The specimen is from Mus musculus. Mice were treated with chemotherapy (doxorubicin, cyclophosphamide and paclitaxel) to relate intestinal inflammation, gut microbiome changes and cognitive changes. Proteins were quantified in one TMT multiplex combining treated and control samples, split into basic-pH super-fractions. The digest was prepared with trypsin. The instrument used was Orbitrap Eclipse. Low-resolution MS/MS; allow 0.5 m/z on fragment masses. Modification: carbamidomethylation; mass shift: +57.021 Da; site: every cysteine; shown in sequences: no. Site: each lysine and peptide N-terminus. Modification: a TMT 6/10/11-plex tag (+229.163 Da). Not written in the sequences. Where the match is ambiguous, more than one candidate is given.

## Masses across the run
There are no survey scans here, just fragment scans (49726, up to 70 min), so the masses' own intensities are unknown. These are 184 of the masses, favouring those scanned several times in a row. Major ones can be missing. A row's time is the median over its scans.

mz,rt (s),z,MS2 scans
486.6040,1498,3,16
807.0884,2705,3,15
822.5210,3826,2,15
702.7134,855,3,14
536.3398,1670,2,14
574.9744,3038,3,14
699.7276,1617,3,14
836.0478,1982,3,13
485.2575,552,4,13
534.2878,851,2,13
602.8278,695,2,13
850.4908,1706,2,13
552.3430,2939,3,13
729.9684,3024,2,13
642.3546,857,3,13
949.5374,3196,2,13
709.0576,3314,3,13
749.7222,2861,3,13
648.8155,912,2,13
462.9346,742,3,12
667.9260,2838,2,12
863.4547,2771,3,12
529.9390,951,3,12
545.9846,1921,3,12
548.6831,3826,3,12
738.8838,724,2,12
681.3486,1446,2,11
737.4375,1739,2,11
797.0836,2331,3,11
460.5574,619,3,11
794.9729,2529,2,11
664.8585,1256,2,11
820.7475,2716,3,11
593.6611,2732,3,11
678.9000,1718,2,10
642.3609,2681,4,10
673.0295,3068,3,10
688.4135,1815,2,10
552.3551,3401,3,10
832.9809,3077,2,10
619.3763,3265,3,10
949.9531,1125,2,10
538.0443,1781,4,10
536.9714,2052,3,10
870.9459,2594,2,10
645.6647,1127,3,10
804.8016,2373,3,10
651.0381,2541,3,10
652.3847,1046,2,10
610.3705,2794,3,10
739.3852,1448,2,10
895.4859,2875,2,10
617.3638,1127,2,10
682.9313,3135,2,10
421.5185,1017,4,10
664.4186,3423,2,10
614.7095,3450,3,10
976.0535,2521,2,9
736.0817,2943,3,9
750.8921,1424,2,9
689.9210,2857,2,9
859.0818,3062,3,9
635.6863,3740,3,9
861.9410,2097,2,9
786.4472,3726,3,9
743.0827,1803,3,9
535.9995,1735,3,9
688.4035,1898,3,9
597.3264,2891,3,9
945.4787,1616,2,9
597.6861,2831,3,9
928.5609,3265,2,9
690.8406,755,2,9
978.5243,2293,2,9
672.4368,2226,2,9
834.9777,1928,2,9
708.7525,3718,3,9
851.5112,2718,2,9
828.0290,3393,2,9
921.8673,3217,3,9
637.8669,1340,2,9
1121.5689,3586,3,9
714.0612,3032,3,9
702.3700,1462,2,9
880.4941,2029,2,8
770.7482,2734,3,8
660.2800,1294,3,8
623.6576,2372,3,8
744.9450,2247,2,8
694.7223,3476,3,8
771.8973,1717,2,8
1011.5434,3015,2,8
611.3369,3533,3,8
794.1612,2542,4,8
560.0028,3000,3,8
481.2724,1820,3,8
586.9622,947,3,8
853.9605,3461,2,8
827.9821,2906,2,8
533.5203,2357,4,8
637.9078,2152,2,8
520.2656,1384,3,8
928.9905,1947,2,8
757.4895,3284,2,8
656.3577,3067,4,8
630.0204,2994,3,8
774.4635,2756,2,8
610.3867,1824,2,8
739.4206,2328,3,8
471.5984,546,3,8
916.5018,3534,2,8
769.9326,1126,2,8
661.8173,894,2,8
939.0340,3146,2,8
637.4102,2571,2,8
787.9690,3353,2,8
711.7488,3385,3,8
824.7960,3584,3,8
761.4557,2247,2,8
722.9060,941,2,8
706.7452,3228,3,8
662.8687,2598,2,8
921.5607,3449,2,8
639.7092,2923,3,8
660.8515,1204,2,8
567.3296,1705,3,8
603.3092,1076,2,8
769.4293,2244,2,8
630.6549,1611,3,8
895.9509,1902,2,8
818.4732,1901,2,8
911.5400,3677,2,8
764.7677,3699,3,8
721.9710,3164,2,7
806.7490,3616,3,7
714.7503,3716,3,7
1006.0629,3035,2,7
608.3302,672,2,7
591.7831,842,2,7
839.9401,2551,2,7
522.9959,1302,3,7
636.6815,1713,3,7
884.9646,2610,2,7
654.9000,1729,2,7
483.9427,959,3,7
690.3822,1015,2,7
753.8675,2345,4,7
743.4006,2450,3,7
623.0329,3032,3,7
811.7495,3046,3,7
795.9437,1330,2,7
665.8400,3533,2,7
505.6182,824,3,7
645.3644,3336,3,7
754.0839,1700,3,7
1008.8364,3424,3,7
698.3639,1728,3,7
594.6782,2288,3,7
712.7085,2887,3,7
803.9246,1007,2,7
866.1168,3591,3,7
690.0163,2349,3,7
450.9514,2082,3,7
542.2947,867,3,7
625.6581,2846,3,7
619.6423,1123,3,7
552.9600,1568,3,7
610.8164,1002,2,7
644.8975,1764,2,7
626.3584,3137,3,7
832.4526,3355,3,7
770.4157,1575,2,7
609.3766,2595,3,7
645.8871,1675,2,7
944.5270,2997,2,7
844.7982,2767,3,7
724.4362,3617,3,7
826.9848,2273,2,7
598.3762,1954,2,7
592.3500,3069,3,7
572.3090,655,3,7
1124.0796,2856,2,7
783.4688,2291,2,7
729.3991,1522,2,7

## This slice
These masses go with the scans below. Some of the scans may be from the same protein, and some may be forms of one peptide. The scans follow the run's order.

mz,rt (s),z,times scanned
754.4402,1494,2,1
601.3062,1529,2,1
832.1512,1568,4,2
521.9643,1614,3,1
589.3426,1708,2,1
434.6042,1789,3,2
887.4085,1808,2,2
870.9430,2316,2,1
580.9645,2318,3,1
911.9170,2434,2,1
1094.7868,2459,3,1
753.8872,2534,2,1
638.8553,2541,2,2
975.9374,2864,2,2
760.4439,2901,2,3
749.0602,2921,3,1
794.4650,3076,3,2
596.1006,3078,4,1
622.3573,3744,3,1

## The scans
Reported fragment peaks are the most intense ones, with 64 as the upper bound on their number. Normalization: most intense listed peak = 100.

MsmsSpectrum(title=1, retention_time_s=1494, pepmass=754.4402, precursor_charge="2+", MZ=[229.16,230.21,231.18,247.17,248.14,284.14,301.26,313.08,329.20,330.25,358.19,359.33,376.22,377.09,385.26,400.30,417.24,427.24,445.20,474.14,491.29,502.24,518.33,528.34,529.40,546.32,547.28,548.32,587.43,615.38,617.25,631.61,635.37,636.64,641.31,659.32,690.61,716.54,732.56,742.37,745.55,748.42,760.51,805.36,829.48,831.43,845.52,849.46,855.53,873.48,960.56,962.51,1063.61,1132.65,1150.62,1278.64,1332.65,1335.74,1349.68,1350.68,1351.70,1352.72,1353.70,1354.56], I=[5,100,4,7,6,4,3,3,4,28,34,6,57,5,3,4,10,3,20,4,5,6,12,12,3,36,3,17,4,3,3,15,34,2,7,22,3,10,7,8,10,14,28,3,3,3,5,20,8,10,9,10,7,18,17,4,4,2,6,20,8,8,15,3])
Suggested sequence: QSTITISGDK
Match confidence: very high
From: Phosphatidylinositol-glycan-specific phospholipase D (Gpld1, O70362)
Ion assignments: a1 at 330.25, b1 at 358.19, b1 13C at 359.33, y1 at 376.22, y1 13C at 377.09, a2 at 417.24, b2-H2O at 427.24, b2 at 445.20, y2 at 491.29, a3 at 518.33, b3-H2O at 528.34, b3 at 546.32, b3 13C at 547.28, y3 at 548.32, y4-H2O at 617.25, y4 at 635.37, b4-H2O at 641.31, b4 at 659.32, b5-H2O at 742.37, prec-H2O²⁺ at 745.55, y5 at 748.42, b5 at 760.51, y6-H2O at 831.43, a6 at 845.52, y6 at 849.46, b6-H2O at 855.53, b6 at 873.48, b7 at 960.56, y7 at 962.51, y8 at 1063.61, b9 or y9-H2O at 1132.65, y9 at 1150.62

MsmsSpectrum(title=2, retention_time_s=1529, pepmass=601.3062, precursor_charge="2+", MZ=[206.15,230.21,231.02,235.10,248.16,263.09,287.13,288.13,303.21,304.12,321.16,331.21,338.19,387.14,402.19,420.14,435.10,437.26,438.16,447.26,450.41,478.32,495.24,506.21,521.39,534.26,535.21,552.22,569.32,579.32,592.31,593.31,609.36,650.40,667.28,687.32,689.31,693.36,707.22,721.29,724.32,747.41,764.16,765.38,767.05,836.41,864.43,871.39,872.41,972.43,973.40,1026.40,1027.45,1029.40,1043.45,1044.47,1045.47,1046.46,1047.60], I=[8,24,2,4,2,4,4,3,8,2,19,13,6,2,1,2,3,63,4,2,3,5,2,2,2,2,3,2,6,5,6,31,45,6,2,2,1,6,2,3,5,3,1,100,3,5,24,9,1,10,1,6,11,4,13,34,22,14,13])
Suggested sequence: TFDGDVYR
Match confidence: very high
From: Mucin-2 (Muc2, Q80Z19)
Ion assignments: a1 at 303.21, y2-NH3 at 321.16, b1 at 331.21, y2 at 338.19, y3-NH3 at 420.14, y3 at 437.26, y3 13C at 438.16, a2 at 450.41, b2 at 478.32, y4-NH3 at 535.21, b3 at 593.31, y5 at 609.36, b4 at 650.40, y6 at 724.32, b5-H2O at 747.41, b5 at 765.38, a6 at 836.41, b6 at 864.43, y7 at 871.39, y7 13C at 872.41, b7 at 1027.45

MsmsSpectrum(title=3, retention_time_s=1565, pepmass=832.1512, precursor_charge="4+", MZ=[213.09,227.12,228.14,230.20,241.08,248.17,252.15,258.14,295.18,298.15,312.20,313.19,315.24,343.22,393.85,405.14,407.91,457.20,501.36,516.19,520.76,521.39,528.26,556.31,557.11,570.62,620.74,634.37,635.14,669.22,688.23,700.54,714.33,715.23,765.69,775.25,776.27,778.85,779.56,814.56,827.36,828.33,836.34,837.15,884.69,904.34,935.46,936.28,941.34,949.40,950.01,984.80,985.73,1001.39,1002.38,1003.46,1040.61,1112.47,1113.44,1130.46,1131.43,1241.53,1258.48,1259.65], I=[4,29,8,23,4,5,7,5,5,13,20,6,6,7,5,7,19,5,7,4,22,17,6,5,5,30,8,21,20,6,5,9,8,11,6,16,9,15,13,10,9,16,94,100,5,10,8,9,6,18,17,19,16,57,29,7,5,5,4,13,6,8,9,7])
Suggested sequence: INKPEVQCEDPEAVQEPESCSEHR
Match confidence: very high
From: Mucin-2 (Muc2, Q80Z19)
Ion assignments: y2-NH3 at 295.18, y2 at 312.20, a1 at 315.24, b1 at 343.22, b3²⁺ at 407.91, b2 at 457.20, y8²⁺ at 501.36, b5²⁺ at 520.76, y4 at 528.26, b6²⁺ at 570.62, b7²⁺ at 634.37, y5 at 688.23, y12²⁺ at 715.23, y6 at 775.25, y6 13C at 776.27, y13²⁺ at 779.56, b3 at 814.56, b10²⁺ at 836.34, y7 at 904.34, b12²⁺ at 949.40, y8 at 1001.39, y8 13C at 1002.38, b5 at 1040.61, y9-H2O at 1112.47, y9 at 1130.46, y9 13C at 1131.43, y10-NH3 at 1241.53, y10 at 1258.48, y10 13C at 1259.65

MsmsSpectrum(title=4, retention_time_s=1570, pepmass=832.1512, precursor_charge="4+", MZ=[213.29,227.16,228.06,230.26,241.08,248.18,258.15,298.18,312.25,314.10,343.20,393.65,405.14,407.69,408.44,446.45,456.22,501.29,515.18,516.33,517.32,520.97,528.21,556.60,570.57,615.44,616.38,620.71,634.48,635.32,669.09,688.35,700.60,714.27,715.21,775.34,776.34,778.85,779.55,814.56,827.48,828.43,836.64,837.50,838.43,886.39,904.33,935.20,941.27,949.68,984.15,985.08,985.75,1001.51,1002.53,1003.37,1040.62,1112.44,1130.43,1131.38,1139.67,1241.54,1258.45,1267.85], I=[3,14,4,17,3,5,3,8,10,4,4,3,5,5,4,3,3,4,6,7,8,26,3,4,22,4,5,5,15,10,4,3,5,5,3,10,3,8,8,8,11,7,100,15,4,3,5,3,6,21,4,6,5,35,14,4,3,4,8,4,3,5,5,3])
The same precursor as scan 3 and at about the same time. Recurring here: that scan's y5, y6, y7, y8, y8²⁺, y9, y10 and y13²⁺.
Suggested sequence: INKPEVQCEDPEAVQEPESCSEHR
Match confidence: very high
From: Mucin-2 (Muc2, Q80Z19)
Ion assignments: y2 at 312.25, b1 at 343.20, y8²⁺ at 501.29, b5²⁺ at 520.97, y4 at 528.21, b6²⁺ at 570.57, b7²⁺ at 634.48, y5 at 688.35, y6 at 775.34, y6 13C at 776.34, b9²⁺ at 778.85, y13²⁺ at 779.55, b3 at 814.56, b10²⁺ at 836.64, y7-H2O at 886.39, y7 at 904.33, b12²⁺ at 949.68, b13²⁺ at 985.08, y8 at 1001.51, y8 13C at 1002.53, b5 at 1040.62, y9-H2O at 1112.44, y9 at 1130.43, y9 13C at 1131.38, b6 at 1139.67, y10-NH3 at 1241.54, y10 at 1258.45, b7 at 1267.85

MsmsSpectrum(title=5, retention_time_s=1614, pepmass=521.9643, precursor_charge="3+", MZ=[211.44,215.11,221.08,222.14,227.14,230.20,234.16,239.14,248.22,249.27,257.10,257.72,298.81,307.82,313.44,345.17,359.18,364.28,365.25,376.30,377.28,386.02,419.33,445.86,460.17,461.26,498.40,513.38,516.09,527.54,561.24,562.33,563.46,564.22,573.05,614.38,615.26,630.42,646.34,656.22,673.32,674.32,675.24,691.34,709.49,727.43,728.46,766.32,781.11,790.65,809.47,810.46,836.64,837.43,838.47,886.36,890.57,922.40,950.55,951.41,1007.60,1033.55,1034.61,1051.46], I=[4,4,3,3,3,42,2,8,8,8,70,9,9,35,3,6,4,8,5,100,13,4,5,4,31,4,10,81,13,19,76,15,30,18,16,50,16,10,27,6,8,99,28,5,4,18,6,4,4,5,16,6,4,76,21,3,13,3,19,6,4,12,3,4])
Suggested sequence: DDTIYLTHK
Match confidence: very high
From: Mucin-2 (Muc2, Q80Z19)
Ion assignments: y2²⁺ at 257.10, y3²⁺ at 307.82, b1 at 345.17, y4²⁺ at 364.28, y1 at 376.30, y1 13C at 377.28, b5²⁺ at 419.33, y5²⁺ at 445.86, b2 at 460.17, b2 13C at 461.26, y2 at 513.38, prec-H2O³⁺ at 516.09, b3 at 561.24, b3 13C at 562.33, y3 at 614.38, y3 13C at 615.26, b4 at 674.32, b4 13C at 675.24, y4-H2O at 709.49, y4 at 727.43, y4 13C at 728.46, b5 at 837.43, b5 13C at 838.47, y5 at 890.57, b6 at 950.55, b6 13C at 951.41, b7-H2O at 1033.55, b7-H2O 13C at 1034.61, b7 at 1051.46

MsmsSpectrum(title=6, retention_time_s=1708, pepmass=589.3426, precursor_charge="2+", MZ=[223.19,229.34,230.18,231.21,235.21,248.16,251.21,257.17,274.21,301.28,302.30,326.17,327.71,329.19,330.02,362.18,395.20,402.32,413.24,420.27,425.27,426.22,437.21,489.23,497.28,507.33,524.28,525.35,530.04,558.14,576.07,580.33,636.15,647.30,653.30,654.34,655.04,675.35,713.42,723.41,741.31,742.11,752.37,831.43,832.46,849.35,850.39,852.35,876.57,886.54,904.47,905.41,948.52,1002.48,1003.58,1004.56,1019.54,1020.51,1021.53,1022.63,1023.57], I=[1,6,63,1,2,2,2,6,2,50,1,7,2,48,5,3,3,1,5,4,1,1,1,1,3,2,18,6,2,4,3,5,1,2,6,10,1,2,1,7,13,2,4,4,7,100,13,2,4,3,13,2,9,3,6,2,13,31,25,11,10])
Suggested sequence: VPVESYVR
Match confidence: very high
From: Mucin-2 (Muc2, Q80Z19)
Ion assignments: y2-NH3 at 257.17, y2 at 274.21, a1 at 301.28, b1 at 329.19, y3-NH3 at 420.27, y3 at 437.21, a3 at 497.28, y4 at 524.28, b3 at 525.35, prec-H2O²⁺ at 580.33, y5 at 653.30, b4 at 654.34, b5-H2O at 723.41, b5 at 741.31, y6 at 752.37, y7-H2O at 831.43, y7-NH3 at 832.46, y7 at 849.35, y7 13C at 850.39, a6 at 876.57, b6-H2O at 886.54, b6 at 904.47, b6 13C at 905.41, b7 at 1003.58, b7 13C at 1004.56

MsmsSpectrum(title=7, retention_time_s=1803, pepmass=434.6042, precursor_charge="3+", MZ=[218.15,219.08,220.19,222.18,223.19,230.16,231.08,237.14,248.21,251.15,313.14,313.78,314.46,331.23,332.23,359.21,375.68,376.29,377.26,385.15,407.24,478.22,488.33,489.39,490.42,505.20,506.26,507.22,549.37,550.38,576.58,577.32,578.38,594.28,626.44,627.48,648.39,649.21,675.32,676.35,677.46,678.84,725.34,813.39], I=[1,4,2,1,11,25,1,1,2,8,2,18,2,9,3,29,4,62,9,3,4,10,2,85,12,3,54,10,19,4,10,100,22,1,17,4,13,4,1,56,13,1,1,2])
Suggested sequence: EFAVHLK
Match confidence: very high
From: Mucin-2 (Muc2, Q80Z19)
Ion assignments: y3²⁺ at 313.78, a1 at 331.23, b1 at 359.21, y1 at 376.29, y1 13C at 377.26, b5²⁺ at 407.24, a2 at 478.22, b2-H2O at 488.33, y2 at 489.39, y2 13C at 490.42, b2 at 506.26, b2 13C at 507.22, a3 at 549.37, b3 at 577.32, b3 13C at 578.38, y3 at 626.44, y3 13C at 627.48, b4 at 676.35, b4 13C at 677.46, b5 at 813.39

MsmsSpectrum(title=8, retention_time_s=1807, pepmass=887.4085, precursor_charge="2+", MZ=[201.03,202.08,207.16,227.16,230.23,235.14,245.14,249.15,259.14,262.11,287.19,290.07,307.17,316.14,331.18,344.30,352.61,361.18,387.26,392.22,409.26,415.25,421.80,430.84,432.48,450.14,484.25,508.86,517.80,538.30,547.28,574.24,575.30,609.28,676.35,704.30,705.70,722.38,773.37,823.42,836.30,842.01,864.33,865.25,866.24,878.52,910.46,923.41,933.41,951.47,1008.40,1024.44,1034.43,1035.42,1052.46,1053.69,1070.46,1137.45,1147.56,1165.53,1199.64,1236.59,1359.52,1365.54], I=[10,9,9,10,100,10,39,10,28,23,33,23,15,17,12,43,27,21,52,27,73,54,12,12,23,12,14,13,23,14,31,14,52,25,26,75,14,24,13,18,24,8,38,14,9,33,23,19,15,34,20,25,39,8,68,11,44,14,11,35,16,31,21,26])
Suggested sequence: GGACECSTLAEFSR
Match confidence: very high
From: Mucin-2 (Muc2, Q80Z19)
Ion assignments: y2-NH3 at 245.14, a1 at 259.14, y2 at 262.11, b1 at 287.19, a2 at 316.14, b2 at 344.30, a3 at 387.26, y3-NH3 at 392.22, y3 at 409.26, b3 at 415.25, y4 at 538.30, a4 at 547.28, b4 at 575.30, y5 at 609.28, a5 at 676.35, b5 at 704.30, y6 at 722.38, y7 at 823.42, a6 at 836.30, b6 at 864.33, b6 13C at 865.25, prec-H2O²⁺ at 878.52, y8 at 910.46, a7 at 923.41, b7-H2O at 933.41, b7 at 951.47, a8 at 1024.44, b8-H2O at 1034.43, b8-H2O 13C at 1035.42, b8 at 1052.46, y9 at 1070.46, b9-H2O at 1147.56, b9 at 1165.53, y10 at 1199.64, b10 at 1236.59, y11 at 1359.52, b11 at 1365.54

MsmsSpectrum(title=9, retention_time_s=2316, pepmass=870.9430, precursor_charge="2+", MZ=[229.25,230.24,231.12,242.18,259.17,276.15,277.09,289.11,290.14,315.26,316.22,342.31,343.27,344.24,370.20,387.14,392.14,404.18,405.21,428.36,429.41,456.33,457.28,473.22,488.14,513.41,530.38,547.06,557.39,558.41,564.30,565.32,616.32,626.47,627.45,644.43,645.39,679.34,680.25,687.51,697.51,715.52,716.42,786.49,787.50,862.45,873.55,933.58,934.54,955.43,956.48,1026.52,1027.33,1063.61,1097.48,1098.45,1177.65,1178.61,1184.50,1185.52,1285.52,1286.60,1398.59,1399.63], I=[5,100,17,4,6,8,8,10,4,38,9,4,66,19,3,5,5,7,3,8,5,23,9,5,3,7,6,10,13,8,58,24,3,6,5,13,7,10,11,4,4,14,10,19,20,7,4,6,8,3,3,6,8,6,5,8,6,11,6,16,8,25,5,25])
Suggested sequence: LLTSAAFEDCQTR
Match confidence: very high
From: Mucin-2 (Muc2, Q80Z19)
Ion assignments: y2-NH3 at 259.17, y2 at 276.15, a1 at 315.26, b1 at 343.27, y3-NH3 at 387.14, y3 at 404.18, a2 at 428.36, b2 at 456.33, b2 13C at 457.28, b3 at 557.39, y4 at 564.30, y4 13C at 565.32, b4-H2O at 626.47, b4 at 644.43, y5 at 679.34, a5 at 687.51, b5-H2O at 697.51, b5 at 715.52, b6 at 786.49, b7 at 933.58, y7 at 955.43, y8 at 1026.52, y9 at 1097.48, b9 at 1177.65, y10 at 1184.50, y11 at 1285.52, y12 at 1398.59

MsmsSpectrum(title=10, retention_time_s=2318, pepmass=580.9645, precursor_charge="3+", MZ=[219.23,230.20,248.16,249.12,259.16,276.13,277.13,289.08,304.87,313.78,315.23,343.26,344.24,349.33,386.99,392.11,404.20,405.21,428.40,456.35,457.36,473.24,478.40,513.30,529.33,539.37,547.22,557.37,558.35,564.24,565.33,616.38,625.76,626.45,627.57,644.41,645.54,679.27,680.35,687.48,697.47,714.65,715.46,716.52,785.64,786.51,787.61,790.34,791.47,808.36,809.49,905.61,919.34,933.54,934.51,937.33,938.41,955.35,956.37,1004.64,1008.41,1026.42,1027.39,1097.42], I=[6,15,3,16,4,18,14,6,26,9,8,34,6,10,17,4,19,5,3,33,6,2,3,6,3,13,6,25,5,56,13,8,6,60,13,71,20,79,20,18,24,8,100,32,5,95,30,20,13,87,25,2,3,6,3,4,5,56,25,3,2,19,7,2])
The same neutral mass as scan 9, at another charge and at about the same time. The peaks in common include that scan's b7, y2, y3, y4, y5, y7, y8 and y9.
Suggested sequence: LLTSAAFEDCQTR
Match confidence: very high
From: Mucin-2 (Muc2, Q80Z19)
Ion assignments: y2-NH3 at 259.16, y2 at 276.13, a1 at 315.23, b1 at 343.26, y3 at 404.20, y3 13C at 405.21, a2 at 428.40, b2 at 456.35, b2 13C at 457.36, y7²⁺ at 478.40, a3 at 529.33, b3-H2O at 539.37, y4-NH3 at 547.22, b3 at 557.37, b3 13C at 558.35, y4 at 564.24, y4 13C at 565.33, a4 at 616.38, b4-H2O at 626.45, b4-H2O 13C at 627.57, b4 at 644.41, b4 13C at 645.54, y5 at 679.27, y5 13C at 680.35, a5 at 687.48, b5-H2O at 697.47, b5 at 715.46, b5 13C at 716.52, b6 at 786.51, b6 13C at 787.61, y6-H2O at 790.34, y6-H2O 13C at 791.47, y6 at 808.36, y6 13C at 809.49, b7 at 933.54, b7 13C at 934.51, y7-H2O at 937.33, y7-NH3 at 938.41, y7 at 955.35, y7 13C at 956.37, y8-H2O at 1008.41, y8 at 1026.42, y8 13C at 1027.39, y9 at 1097.42

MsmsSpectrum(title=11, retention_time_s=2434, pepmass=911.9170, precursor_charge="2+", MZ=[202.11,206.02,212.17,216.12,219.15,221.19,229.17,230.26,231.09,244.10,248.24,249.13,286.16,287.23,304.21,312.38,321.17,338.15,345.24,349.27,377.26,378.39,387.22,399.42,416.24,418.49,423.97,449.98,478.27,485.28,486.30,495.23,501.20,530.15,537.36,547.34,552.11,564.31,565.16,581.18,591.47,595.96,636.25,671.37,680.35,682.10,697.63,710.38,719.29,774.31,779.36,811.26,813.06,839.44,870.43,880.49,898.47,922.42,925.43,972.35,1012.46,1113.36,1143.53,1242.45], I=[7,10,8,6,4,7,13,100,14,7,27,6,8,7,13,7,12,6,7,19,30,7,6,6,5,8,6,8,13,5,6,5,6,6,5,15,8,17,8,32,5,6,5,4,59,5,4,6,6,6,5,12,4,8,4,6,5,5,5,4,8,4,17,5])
Suggested sequence: FTSDMSNTEWGYR
Match confidence: very high
From: Zinc finger ZZ-type and EF-hand domain-containing protein 1 (Zzef1, Q5SSH7)
Ion assignments: y2-NH3 at 321.17, y2 at 338.15, a1 at 349.27, b1 at 377.26, b1 13C at 378.39, b2 at 478.27, a3 at 537.36, b3-H2O at 547.34, y4-NH3 at 564.31, y4-NH3 13C at 565.16, y4 at 581.18, b4 at 680.35, y5 at 710.38, b5 or y6 at 811.26, a6 at 870.43, b6-H2O at 880.49, b6 at 898.47, y7 at 925.43, y8 or b7 at 1012.46, b8 at 1113.36, y9 at 1143.53, b9 at 1242.45

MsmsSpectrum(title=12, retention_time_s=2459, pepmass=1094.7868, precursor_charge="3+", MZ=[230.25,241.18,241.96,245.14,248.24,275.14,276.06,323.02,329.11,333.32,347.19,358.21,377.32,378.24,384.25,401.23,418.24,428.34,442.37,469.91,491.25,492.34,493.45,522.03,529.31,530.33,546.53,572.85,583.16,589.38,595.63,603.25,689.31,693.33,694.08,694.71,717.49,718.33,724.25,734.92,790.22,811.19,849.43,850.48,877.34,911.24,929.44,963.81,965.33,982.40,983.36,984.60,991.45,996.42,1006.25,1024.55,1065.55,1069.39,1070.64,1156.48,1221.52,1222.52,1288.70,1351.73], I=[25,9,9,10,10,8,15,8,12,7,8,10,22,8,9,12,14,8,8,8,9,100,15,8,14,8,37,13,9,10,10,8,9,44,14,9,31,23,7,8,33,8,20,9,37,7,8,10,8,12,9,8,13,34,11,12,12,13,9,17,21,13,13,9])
Suggested sequence: FDPQCNTEEGCDELAMSSSSDFQQDR
Match confidence: very high
From: a variant or close relative of Zinc finger ZZ-type and EF-hand domain-containing protein 1 (Zzef1, Q5SSH7)
Ion assignments: y5²⁺ at 347.19, b1 at 377.32, y3-NH3 at 401.23, y3 at 418.24, b2 at 492.34, b2 13C at 493.45, y4-NH3 at 529.31, y4 at 546.53, b3 at 589.38, y5 at 693.33, b4 at 717.49, a5 or y15-H2O²⁺ at 849.43, b5 at 877.34, y16-H2O²⁺ at 929.44, y8-NH3 at 965.33, y8 at 982.40, y8 13C at 983.36, b6 at 991.45, y9 at 1069.39, y10 at 1156.48, b8 at 1221.52, b8 13C at 1222.52

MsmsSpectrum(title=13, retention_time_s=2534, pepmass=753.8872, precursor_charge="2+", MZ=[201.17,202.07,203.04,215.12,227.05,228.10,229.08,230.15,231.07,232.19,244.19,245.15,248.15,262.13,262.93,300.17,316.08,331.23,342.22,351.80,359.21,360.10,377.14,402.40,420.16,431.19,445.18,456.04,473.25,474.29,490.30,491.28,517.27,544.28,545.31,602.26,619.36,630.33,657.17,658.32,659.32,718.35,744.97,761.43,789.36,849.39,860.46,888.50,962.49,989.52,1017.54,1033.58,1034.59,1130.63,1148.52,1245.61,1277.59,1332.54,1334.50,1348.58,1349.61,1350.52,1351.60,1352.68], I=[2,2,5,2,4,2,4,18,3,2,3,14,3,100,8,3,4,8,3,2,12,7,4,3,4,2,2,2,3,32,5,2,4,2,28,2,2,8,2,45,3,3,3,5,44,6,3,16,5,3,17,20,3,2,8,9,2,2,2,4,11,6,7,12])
Suggested sequence: EDALMVELDSR
Match confidence: very high
From: Mucin-2 (Muc2, Q80Z19)
Ion assignments: y2-H2O at 244.19, y2-NH3 at 245.15, y2 at 262.13, a1 at 331.23, b1 at 359.21, y3 at 377.14, y4-NH3 at 473.25, b2 at 474.29, y4 at 490.30, y4 13C at 491.28, b3 at 545.31, y5-NH3 at 602.26, y5 at 619.36, a4 at 630.33, b4 at 658.32, b4 13C at 659.32, y6 at 718.35, prec-H2O²⁺ at 744.97, a5 at 761.43, b5 at 789.36, y7 at 849.39, a6 at 860.46, b6 at 888.50, y8 at 962.49, a7 at 989.52, b7 at 1017.54, y9 at 1033.58, y9 13C at 1034.59, y10 at 1148.52, b9 at 1245.61

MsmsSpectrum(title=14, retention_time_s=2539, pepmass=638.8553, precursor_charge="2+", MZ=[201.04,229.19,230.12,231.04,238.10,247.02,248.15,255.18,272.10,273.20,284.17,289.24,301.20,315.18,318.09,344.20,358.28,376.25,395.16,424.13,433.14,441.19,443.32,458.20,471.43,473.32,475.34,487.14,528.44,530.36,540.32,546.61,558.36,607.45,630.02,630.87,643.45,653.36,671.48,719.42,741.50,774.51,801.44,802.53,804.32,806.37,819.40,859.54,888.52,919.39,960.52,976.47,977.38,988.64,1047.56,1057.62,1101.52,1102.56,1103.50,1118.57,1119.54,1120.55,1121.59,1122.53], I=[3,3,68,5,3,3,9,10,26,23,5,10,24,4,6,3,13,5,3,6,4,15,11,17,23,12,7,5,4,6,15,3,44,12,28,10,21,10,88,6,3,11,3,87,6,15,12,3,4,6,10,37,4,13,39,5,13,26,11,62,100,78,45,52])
Suggested sequence: AGLSLMWNR
Match confidence: very high
From: Mucin-2 (Muc2, Q80Z19)
Ion assignments: y2-NH3 at 272.10, y2 at 289.24, b1 at 301.20, b2 at 358.28, a3 at 443.32, y3-NH3 at 458.20, b3 at 471.43, y3 at 475.34, a4 at 530.36, b4-H2O at 540.32, b4 at 558.36, prec-H2O²⁺ at 630.02, a5 at 643.45, b5-H2O at 653.36, b5 at 671.48, y5 at 719.42, a6 at 774.51, b6 at 802.53, y6 at 806.37, y7 at 919.39, y8 at 976.47, y8 13C at 977.38, b7 at 988.64, b8 at 1102.56, b8 13C at 1103.50

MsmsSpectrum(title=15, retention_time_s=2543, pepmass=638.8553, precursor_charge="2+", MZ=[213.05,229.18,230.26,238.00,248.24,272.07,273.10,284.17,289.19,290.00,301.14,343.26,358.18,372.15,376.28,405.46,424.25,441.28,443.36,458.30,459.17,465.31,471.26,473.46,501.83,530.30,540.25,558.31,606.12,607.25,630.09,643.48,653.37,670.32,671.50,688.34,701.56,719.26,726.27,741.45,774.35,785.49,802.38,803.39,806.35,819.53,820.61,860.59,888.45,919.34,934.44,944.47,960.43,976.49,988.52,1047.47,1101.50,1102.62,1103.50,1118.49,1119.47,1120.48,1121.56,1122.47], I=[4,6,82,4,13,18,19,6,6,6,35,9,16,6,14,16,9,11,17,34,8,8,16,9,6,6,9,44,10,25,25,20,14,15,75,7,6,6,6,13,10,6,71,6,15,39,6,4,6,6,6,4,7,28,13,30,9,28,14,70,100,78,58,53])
The same precursor as scan 14 and at about the same time. Recurring here: that scan's b6, b7, b8, y2, y5, y6, y7 and y8.
Suggested sequence: AGLSLMWNR
Match confidence: very high
From: Mucin-2 (Muc2, Q80Z19)
Ion assignments: y2-NH3 at 272.07, a1 at 273.10, y2 at 289.19, b1 at 301.14, b2 at 358.18, a3 at 443.36, b3 at 471.26, a4 at 530.30, b4-H2O at 540.25, b4 at 558.31, y4 at 606.12, prec-H2O²⁺ at 630.09, b5-H2O at 653.37, b5 at 671.50, y5 at 719.26, b6 at 802.38, b6 13C at 803.39, y6 at 806.35, y7 at 919.34, a7 at 960.43, y8 at 976.49, b7 at 988.52, b8 at 1102.62, b8 13C at 1103.50

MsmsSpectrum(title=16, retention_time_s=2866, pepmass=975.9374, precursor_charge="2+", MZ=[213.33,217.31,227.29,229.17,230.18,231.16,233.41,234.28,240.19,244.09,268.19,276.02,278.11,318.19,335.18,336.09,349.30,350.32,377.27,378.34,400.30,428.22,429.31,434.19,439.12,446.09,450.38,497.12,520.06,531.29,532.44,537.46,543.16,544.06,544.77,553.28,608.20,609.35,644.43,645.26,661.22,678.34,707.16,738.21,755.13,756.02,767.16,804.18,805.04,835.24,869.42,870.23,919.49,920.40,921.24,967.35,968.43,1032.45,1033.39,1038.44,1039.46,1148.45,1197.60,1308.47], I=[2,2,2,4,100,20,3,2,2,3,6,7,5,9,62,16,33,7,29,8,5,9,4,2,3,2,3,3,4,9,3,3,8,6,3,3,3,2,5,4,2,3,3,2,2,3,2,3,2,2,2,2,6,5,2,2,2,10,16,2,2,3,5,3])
Suggested sequence: FPGLCDYNFASDCR
Match confidence: very high
From: Mucin-2 (Muc2, Q80Z19)
Ion assignments: y2-NH3 at 318.19, y2 at 335.18, a1 at 349.30, b1 at 377.27, b1 13C at 378.34, b3 at 531.29, b3 13C at 532.44, y5 at 608.20, b4 at 644.43, y7 at 869.42, b6 at 919.49, y8 at 1032.45

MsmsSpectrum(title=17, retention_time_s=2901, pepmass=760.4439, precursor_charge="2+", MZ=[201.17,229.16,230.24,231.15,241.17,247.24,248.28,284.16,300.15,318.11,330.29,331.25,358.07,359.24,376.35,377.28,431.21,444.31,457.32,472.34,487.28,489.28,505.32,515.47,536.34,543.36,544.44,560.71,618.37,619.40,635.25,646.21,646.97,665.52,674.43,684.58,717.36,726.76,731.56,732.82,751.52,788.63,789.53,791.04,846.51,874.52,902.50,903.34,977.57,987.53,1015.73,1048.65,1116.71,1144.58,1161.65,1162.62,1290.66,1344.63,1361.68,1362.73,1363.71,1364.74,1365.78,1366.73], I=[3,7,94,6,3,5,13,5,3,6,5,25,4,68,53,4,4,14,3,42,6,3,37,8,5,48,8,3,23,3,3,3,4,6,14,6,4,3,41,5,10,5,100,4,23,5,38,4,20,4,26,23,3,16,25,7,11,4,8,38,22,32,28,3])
Suggested sequence: ELAMDLIEK
Match confidence: very high
From: Zinc finger ZZ-type and EF-hand domain-containing protein 1 (Zzef1, Q5SSH7)
Ion assignments: a1 at 331.25, b1 at 359.24, y1 at 376.35, y1 13C at 377.28, a2 at 444.31, b2 at 472.34, y2-H2O at 487.28, y6²⁺ at 489.28, y2 at 505.32, a3 at 515.47, b3 at 543.36, b3 13C at 544.44, y3 at 618.37, y3 13C at 619.40, b4 at 674.43, y4 at 731.56, prec-H2O²⁺ at 751.52, b5 at 789.53, y5 at 846.51, a6 at 874.52, b6 at 902.50, b6 13C at 903.34, y6 at 977.57, a7 at 987.53, b7 at 1015.73, y7 at 1048.65, a8 at 1116.71, b8 at 1144.58, y8 at 1161.65, y8 13C at 1162.62

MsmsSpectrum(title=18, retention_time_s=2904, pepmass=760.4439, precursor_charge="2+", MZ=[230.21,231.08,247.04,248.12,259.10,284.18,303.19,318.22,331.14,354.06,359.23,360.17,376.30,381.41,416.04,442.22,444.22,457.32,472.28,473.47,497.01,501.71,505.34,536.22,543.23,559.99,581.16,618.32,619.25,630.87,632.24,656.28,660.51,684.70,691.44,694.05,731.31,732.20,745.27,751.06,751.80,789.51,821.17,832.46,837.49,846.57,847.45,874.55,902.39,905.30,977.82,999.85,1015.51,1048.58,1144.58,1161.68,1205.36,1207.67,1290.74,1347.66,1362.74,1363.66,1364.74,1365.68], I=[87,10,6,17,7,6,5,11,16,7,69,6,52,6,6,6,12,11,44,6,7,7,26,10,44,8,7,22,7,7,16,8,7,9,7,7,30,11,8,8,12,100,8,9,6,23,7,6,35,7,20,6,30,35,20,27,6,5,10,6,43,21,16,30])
Same precursor as scan 17 and at about the same time. The peaks in common include scan 17's b8, y1, y2, y3, y4, y5, y7 and y8.
Suggested sequence: ELAMDLIEK
Match confidence: very high
From: Zinc finger ZZ-type and EF-hand domain-containing protein 1 (Zzef1, Q5SSH7)
Ion assignments: a1 at 331.14, b1 at 359.23, b1 13C at 360.17, y1 at 376.30, a2 at 444.22, b2 at 472.28, b2 13C at 473.47, y2 at 505.34, b3 at 543.23, y3 at 618.32, y3 13C at 619.25, b4-H2O at 656.28, y4 at 731.31, y4 13C at 732.20, b5 at 789.51, y5 at 846.57, y5 13C at 847.45, a6 at 874.55, b6 at 902.39, b7 at 1015.51, y7 at 1048.58, b8 at 1144.58, y8 at 1161.68

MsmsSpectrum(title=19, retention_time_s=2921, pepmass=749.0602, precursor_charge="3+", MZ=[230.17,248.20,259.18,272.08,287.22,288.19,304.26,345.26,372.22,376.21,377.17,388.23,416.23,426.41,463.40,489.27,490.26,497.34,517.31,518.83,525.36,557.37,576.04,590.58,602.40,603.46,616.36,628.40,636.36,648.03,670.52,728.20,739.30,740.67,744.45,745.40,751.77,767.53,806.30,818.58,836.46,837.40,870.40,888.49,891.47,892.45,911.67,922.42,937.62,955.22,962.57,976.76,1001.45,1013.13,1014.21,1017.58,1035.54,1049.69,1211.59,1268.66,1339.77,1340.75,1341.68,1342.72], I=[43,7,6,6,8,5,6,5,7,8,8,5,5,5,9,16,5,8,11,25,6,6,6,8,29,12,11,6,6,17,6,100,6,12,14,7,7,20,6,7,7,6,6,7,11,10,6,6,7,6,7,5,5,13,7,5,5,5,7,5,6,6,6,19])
Suggested sequence: ASTIFSTGSDSAFQVTQIR
Match confidence: very high
From: Zinc finger ZZ-type and EF-hand domain-containing protein 1 (Zzef1, Q5SSH7)
Ion assignments: y4²⁺ at 259.18, b2 at 388.23, y3 at 416.23, b3 at 489.27, b3 13C at 490.26, y4 at 517.31, y9²⁺ at 525.36, b4 at 602.40, b4 13C at 603.46, y5 at 616.36, y6 at 744.45, y6 13C at 745.40, b6 at 836.46, y7 at 891.47, b7 at 937.62, y8 at 962.57, y9 at 1049.69

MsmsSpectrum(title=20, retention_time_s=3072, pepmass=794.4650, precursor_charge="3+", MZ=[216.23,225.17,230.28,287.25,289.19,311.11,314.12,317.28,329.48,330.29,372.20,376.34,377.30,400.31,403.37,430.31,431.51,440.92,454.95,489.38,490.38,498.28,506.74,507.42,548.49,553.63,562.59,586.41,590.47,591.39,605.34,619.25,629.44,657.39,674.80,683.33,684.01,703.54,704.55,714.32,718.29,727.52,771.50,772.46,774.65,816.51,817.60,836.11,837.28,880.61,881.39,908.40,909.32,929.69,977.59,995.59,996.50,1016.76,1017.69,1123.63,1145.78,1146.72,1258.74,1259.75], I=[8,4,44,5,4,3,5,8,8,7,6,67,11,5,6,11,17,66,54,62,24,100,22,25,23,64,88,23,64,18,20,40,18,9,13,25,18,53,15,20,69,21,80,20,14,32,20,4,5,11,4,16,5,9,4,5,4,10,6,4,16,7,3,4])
Suggested sequence: GLGEAGGHSQIESILITIK
Match confidence: very high
From: Mucin-2 (Muc2, Q80Z19)
Ion assignments: b1 at 287.25, b5²⁺ at 329.48, y1 at 376.34, y1 13C at 377.30, b2 at 400.31, b8²⁺ at 454.95, y2 at 489.38, y2 13C at 490.38, b9²⁺ at 498.28, b10²⁺ at 562.59, b4 at 586.41, y3 at 590.47, y3 13C at 591.39, b11²⁺ at 619.25, a5 at 629.44, b5 at 657.39, b12²⁺ at 683.33, y4 at 703.54, y4 13C at 704.55, b6 at 714.32, b7 at 771.50, b7 13C at 772.46, b14-H2O²⁺ at 774.65, y5 at 816.51, y5 13C at 817.60, b8 at 908.40, b8 13C at 909.32, y6 at 929.69, b9-H2O at 977.59, b9 at 995.59, b9 13C at 996.50, y7 at 1016.76, y7 13C at 1017.69, b10 at 1123.63, y8 at 1145.78, y8 13C at 1146.72, y9 at 1258.74

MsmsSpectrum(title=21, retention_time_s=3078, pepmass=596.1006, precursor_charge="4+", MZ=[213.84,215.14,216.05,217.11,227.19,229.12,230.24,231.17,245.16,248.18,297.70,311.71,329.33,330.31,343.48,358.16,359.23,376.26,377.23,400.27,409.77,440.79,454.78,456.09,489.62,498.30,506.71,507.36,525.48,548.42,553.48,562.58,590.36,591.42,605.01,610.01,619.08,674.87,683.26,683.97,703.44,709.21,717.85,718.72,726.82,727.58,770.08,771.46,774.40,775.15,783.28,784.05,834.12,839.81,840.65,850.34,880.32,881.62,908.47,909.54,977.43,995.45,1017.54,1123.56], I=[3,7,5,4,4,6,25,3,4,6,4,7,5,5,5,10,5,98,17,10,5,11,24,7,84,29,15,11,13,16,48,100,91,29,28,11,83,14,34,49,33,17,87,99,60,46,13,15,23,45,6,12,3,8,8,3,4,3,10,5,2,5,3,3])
Same neutral mass as scan 20, in a different charge state and at about the same time. Shared peaks include scan 20's b9²⁺, b10, b10²⁺, b11²⁺, b12²⁺, y1, y3 and y4.
Suggested sequence: GLGEAGGHSQIESILITIK
Match confidence: very high
From: Mucin-2 (Muc2, Q80Z19)
Ion assignments: y2²⁺ at 245.16, y1-H2O or b6²⁺ at 358.16, y1 at 376.26, y1 13C at 377.23, b2 at 400.27, b8²⁺ at 454.78, b9²⁺ at 498.30, b10-H2O²⁺ at 553.48, b10²⁺ at 562.58, y3 at 590.36, y3 13C at 591.42, b11-H2O²⁺ at 610.01, b11²⁺ at 619.08, b12²⁺ at 683.26, y4 at 703.44, b13-H2O²⁺ at 717.85, b13²⁺ at 726.82, b7 at 771.46, b14-H2O²⁺ at 774.40, b15²⁺ at 839.81, b8 at 908.47, b8 13C at 909.54, b9-H2O at 977.43, b9 at 995.45, b10 at 1123.56

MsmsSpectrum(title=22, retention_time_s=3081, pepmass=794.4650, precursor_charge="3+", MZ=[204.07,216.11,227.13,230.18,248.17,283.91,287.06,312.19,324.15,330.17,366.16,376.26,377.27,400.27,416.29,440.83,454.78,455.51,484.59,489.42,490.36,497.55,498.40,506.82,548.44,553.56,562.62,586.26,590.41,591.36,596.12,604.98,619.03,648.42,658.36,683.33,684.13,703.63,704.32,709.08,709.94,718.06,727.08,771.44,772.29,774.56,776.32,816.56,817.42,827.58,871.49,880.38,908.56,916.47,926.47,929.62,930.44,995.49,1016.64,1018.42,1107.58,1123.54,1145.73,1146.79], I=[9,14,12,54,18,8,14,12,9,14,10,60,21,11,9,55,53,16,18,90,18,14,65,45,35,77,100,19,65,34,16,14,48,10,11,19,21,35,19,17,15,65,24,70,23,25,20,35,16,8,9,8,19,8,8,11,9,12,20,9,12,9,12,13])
The same precursor as scan 20 and at about the same time. Recurring here: scan 20's y1, y2, y3, y4, y5, y6, y7 and y8.
Suggested sequence: GLGEAGGHSQIESILITIK
Match confidence: very high
From: Mucin-2 (Muc2, Q80Z19)
Ion assignments: y1 at 376.26, y1 13C at 377.27, b2 at 400.27, b8²⁺ at 454.78, y2 at 489.42, y2 13C at 490.36, b9²⁺ at 498.40, b10²⁺ at 562.62, b4 at 586.26, y3 at 590.41, b11²⁺ at 619.03, b12²⁺ at 683.33, y4 at 703.63, b13-H2O²⁺ at 718.06, b13²⁺ at 727.08, b7 at 771.44, b7 13C at 772.29, b14-H2O²⁺ at 774.56, y5 at 816.56, y5 13C at 817.42, b8 at 908.56, y6 at 929.62, b9 at 995.49, y7 at 1016.64, b10 at 1123.54, y8 at 1145.73

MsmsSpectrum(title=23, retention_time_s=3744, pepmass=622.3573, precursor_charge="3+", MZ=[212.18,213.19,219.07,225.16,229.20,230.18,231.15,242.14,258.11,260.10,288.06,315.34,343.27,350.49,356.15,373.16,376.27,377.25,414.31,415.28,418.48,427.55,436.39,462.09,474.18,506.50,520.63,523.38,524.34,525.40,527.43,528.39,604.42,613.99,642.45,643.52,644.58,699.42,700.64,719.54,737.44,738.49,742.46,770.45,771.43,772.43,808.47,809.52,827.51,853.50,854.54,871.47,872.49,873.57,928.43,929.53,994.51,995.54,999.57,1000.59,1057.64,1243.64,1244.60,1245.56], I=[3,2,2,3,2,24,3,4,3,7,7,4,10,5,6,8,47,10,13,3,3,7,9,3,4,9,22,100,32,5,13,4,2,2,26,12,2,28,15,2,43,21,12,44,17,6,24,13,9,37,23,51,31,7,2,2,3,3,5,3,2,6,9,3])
Suggested sequence: LALDGATWADVFK
Match confidence: very high
From: Putative phospholipase B-like 2 (Plbd2, Q3TCN2)
Ion assignments: a1 at 315.34, b1 at 343.27, y1 at 376.27, y1 13C at 377.25, b2 at 414.31, b2 13C at 415.28, b7²⁺ at 436.39, y2 at 523.38, y2 13C at 524.34, b3 at 527.43, b3 13C at 528.39, y3-H2O at 604.42, b4 at 642.45, b4 13C at 643.52, b5 at 699.42, y4 at 737.44, y4 13C at 738.49, a6 at 742.46, b6 at 770.45, b6 13C at 771.43, y5 at 808.47, y5 13C at 809.52, b7-H2O at 853.50, b7-H2O 13C at 854.54, b7 at 871.47, b7 13C at 872.49, y6 at 994.51, b8 at 1057.64, b10 at 1243.64

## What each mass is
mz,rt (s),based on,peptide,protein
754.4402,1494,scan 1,QSTITISGDK,Gpld1
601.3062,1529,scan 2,TFDGDVYR,Muc2
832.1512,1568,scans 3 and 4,INKPEVQCEDPEAVQEPESCSEHR,Muc2
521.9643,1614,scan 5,DDTIYLTHK,Muc2
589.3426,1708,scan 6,VPVESYVR,Muc2
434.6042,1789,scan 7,EFAVHLK,Muc2
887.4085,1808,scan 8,GGACECSTLAEFSR,Muc2
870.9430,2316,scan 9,LLTSAAFEDCQTR,Muc2
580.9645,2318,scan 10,LLTSAAFEDCQTR,Muc2
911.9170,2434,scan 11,FTSDMSNTEWGYR,Zzef1
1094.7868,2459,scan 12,FDPQCNTEEGCDELAMSSSSDFQQDR,a variant or close relative of Zzef1
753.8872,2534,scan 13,EDALMVELDSR,Muc2
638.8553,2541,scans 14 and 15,AGLSLMWNR,Muc2
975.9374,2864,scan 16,FPGLCDYNFASDCR,Muc2
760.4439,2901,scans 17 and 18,ELAMDLIEK,Zzef1
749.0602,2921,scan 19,ASTIFSTGSDSAFQVTQIR,Zzef1
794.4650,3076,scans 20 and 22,GLGEAGGHSQIESILITIK,Muc2
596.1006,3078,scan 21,GLGEAGGHSQIESILITIK,Muc2
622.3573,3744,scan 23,LALDGATWADVFK,Plbd2

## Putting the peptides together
- Scans 2, 3, 4, 5, 6, 7, 8, 9, 10, 13, 14, 15, 16, 20, 21 and 22: 11 peptides of Mucin-2 (Muc2, Q80Z19). These scans cover residues 44-65, 70-76, 78-105, 138-157, 197-220, 226-246 and 258-271 of its 4576 residues.
- Scans 11, 12, 17, 18 and 19: 4 peptides of Zinc finger ZZ-type and EF-hand domain-containing protein 1 (Zzef1, Q5SSH7) or of its close relatives.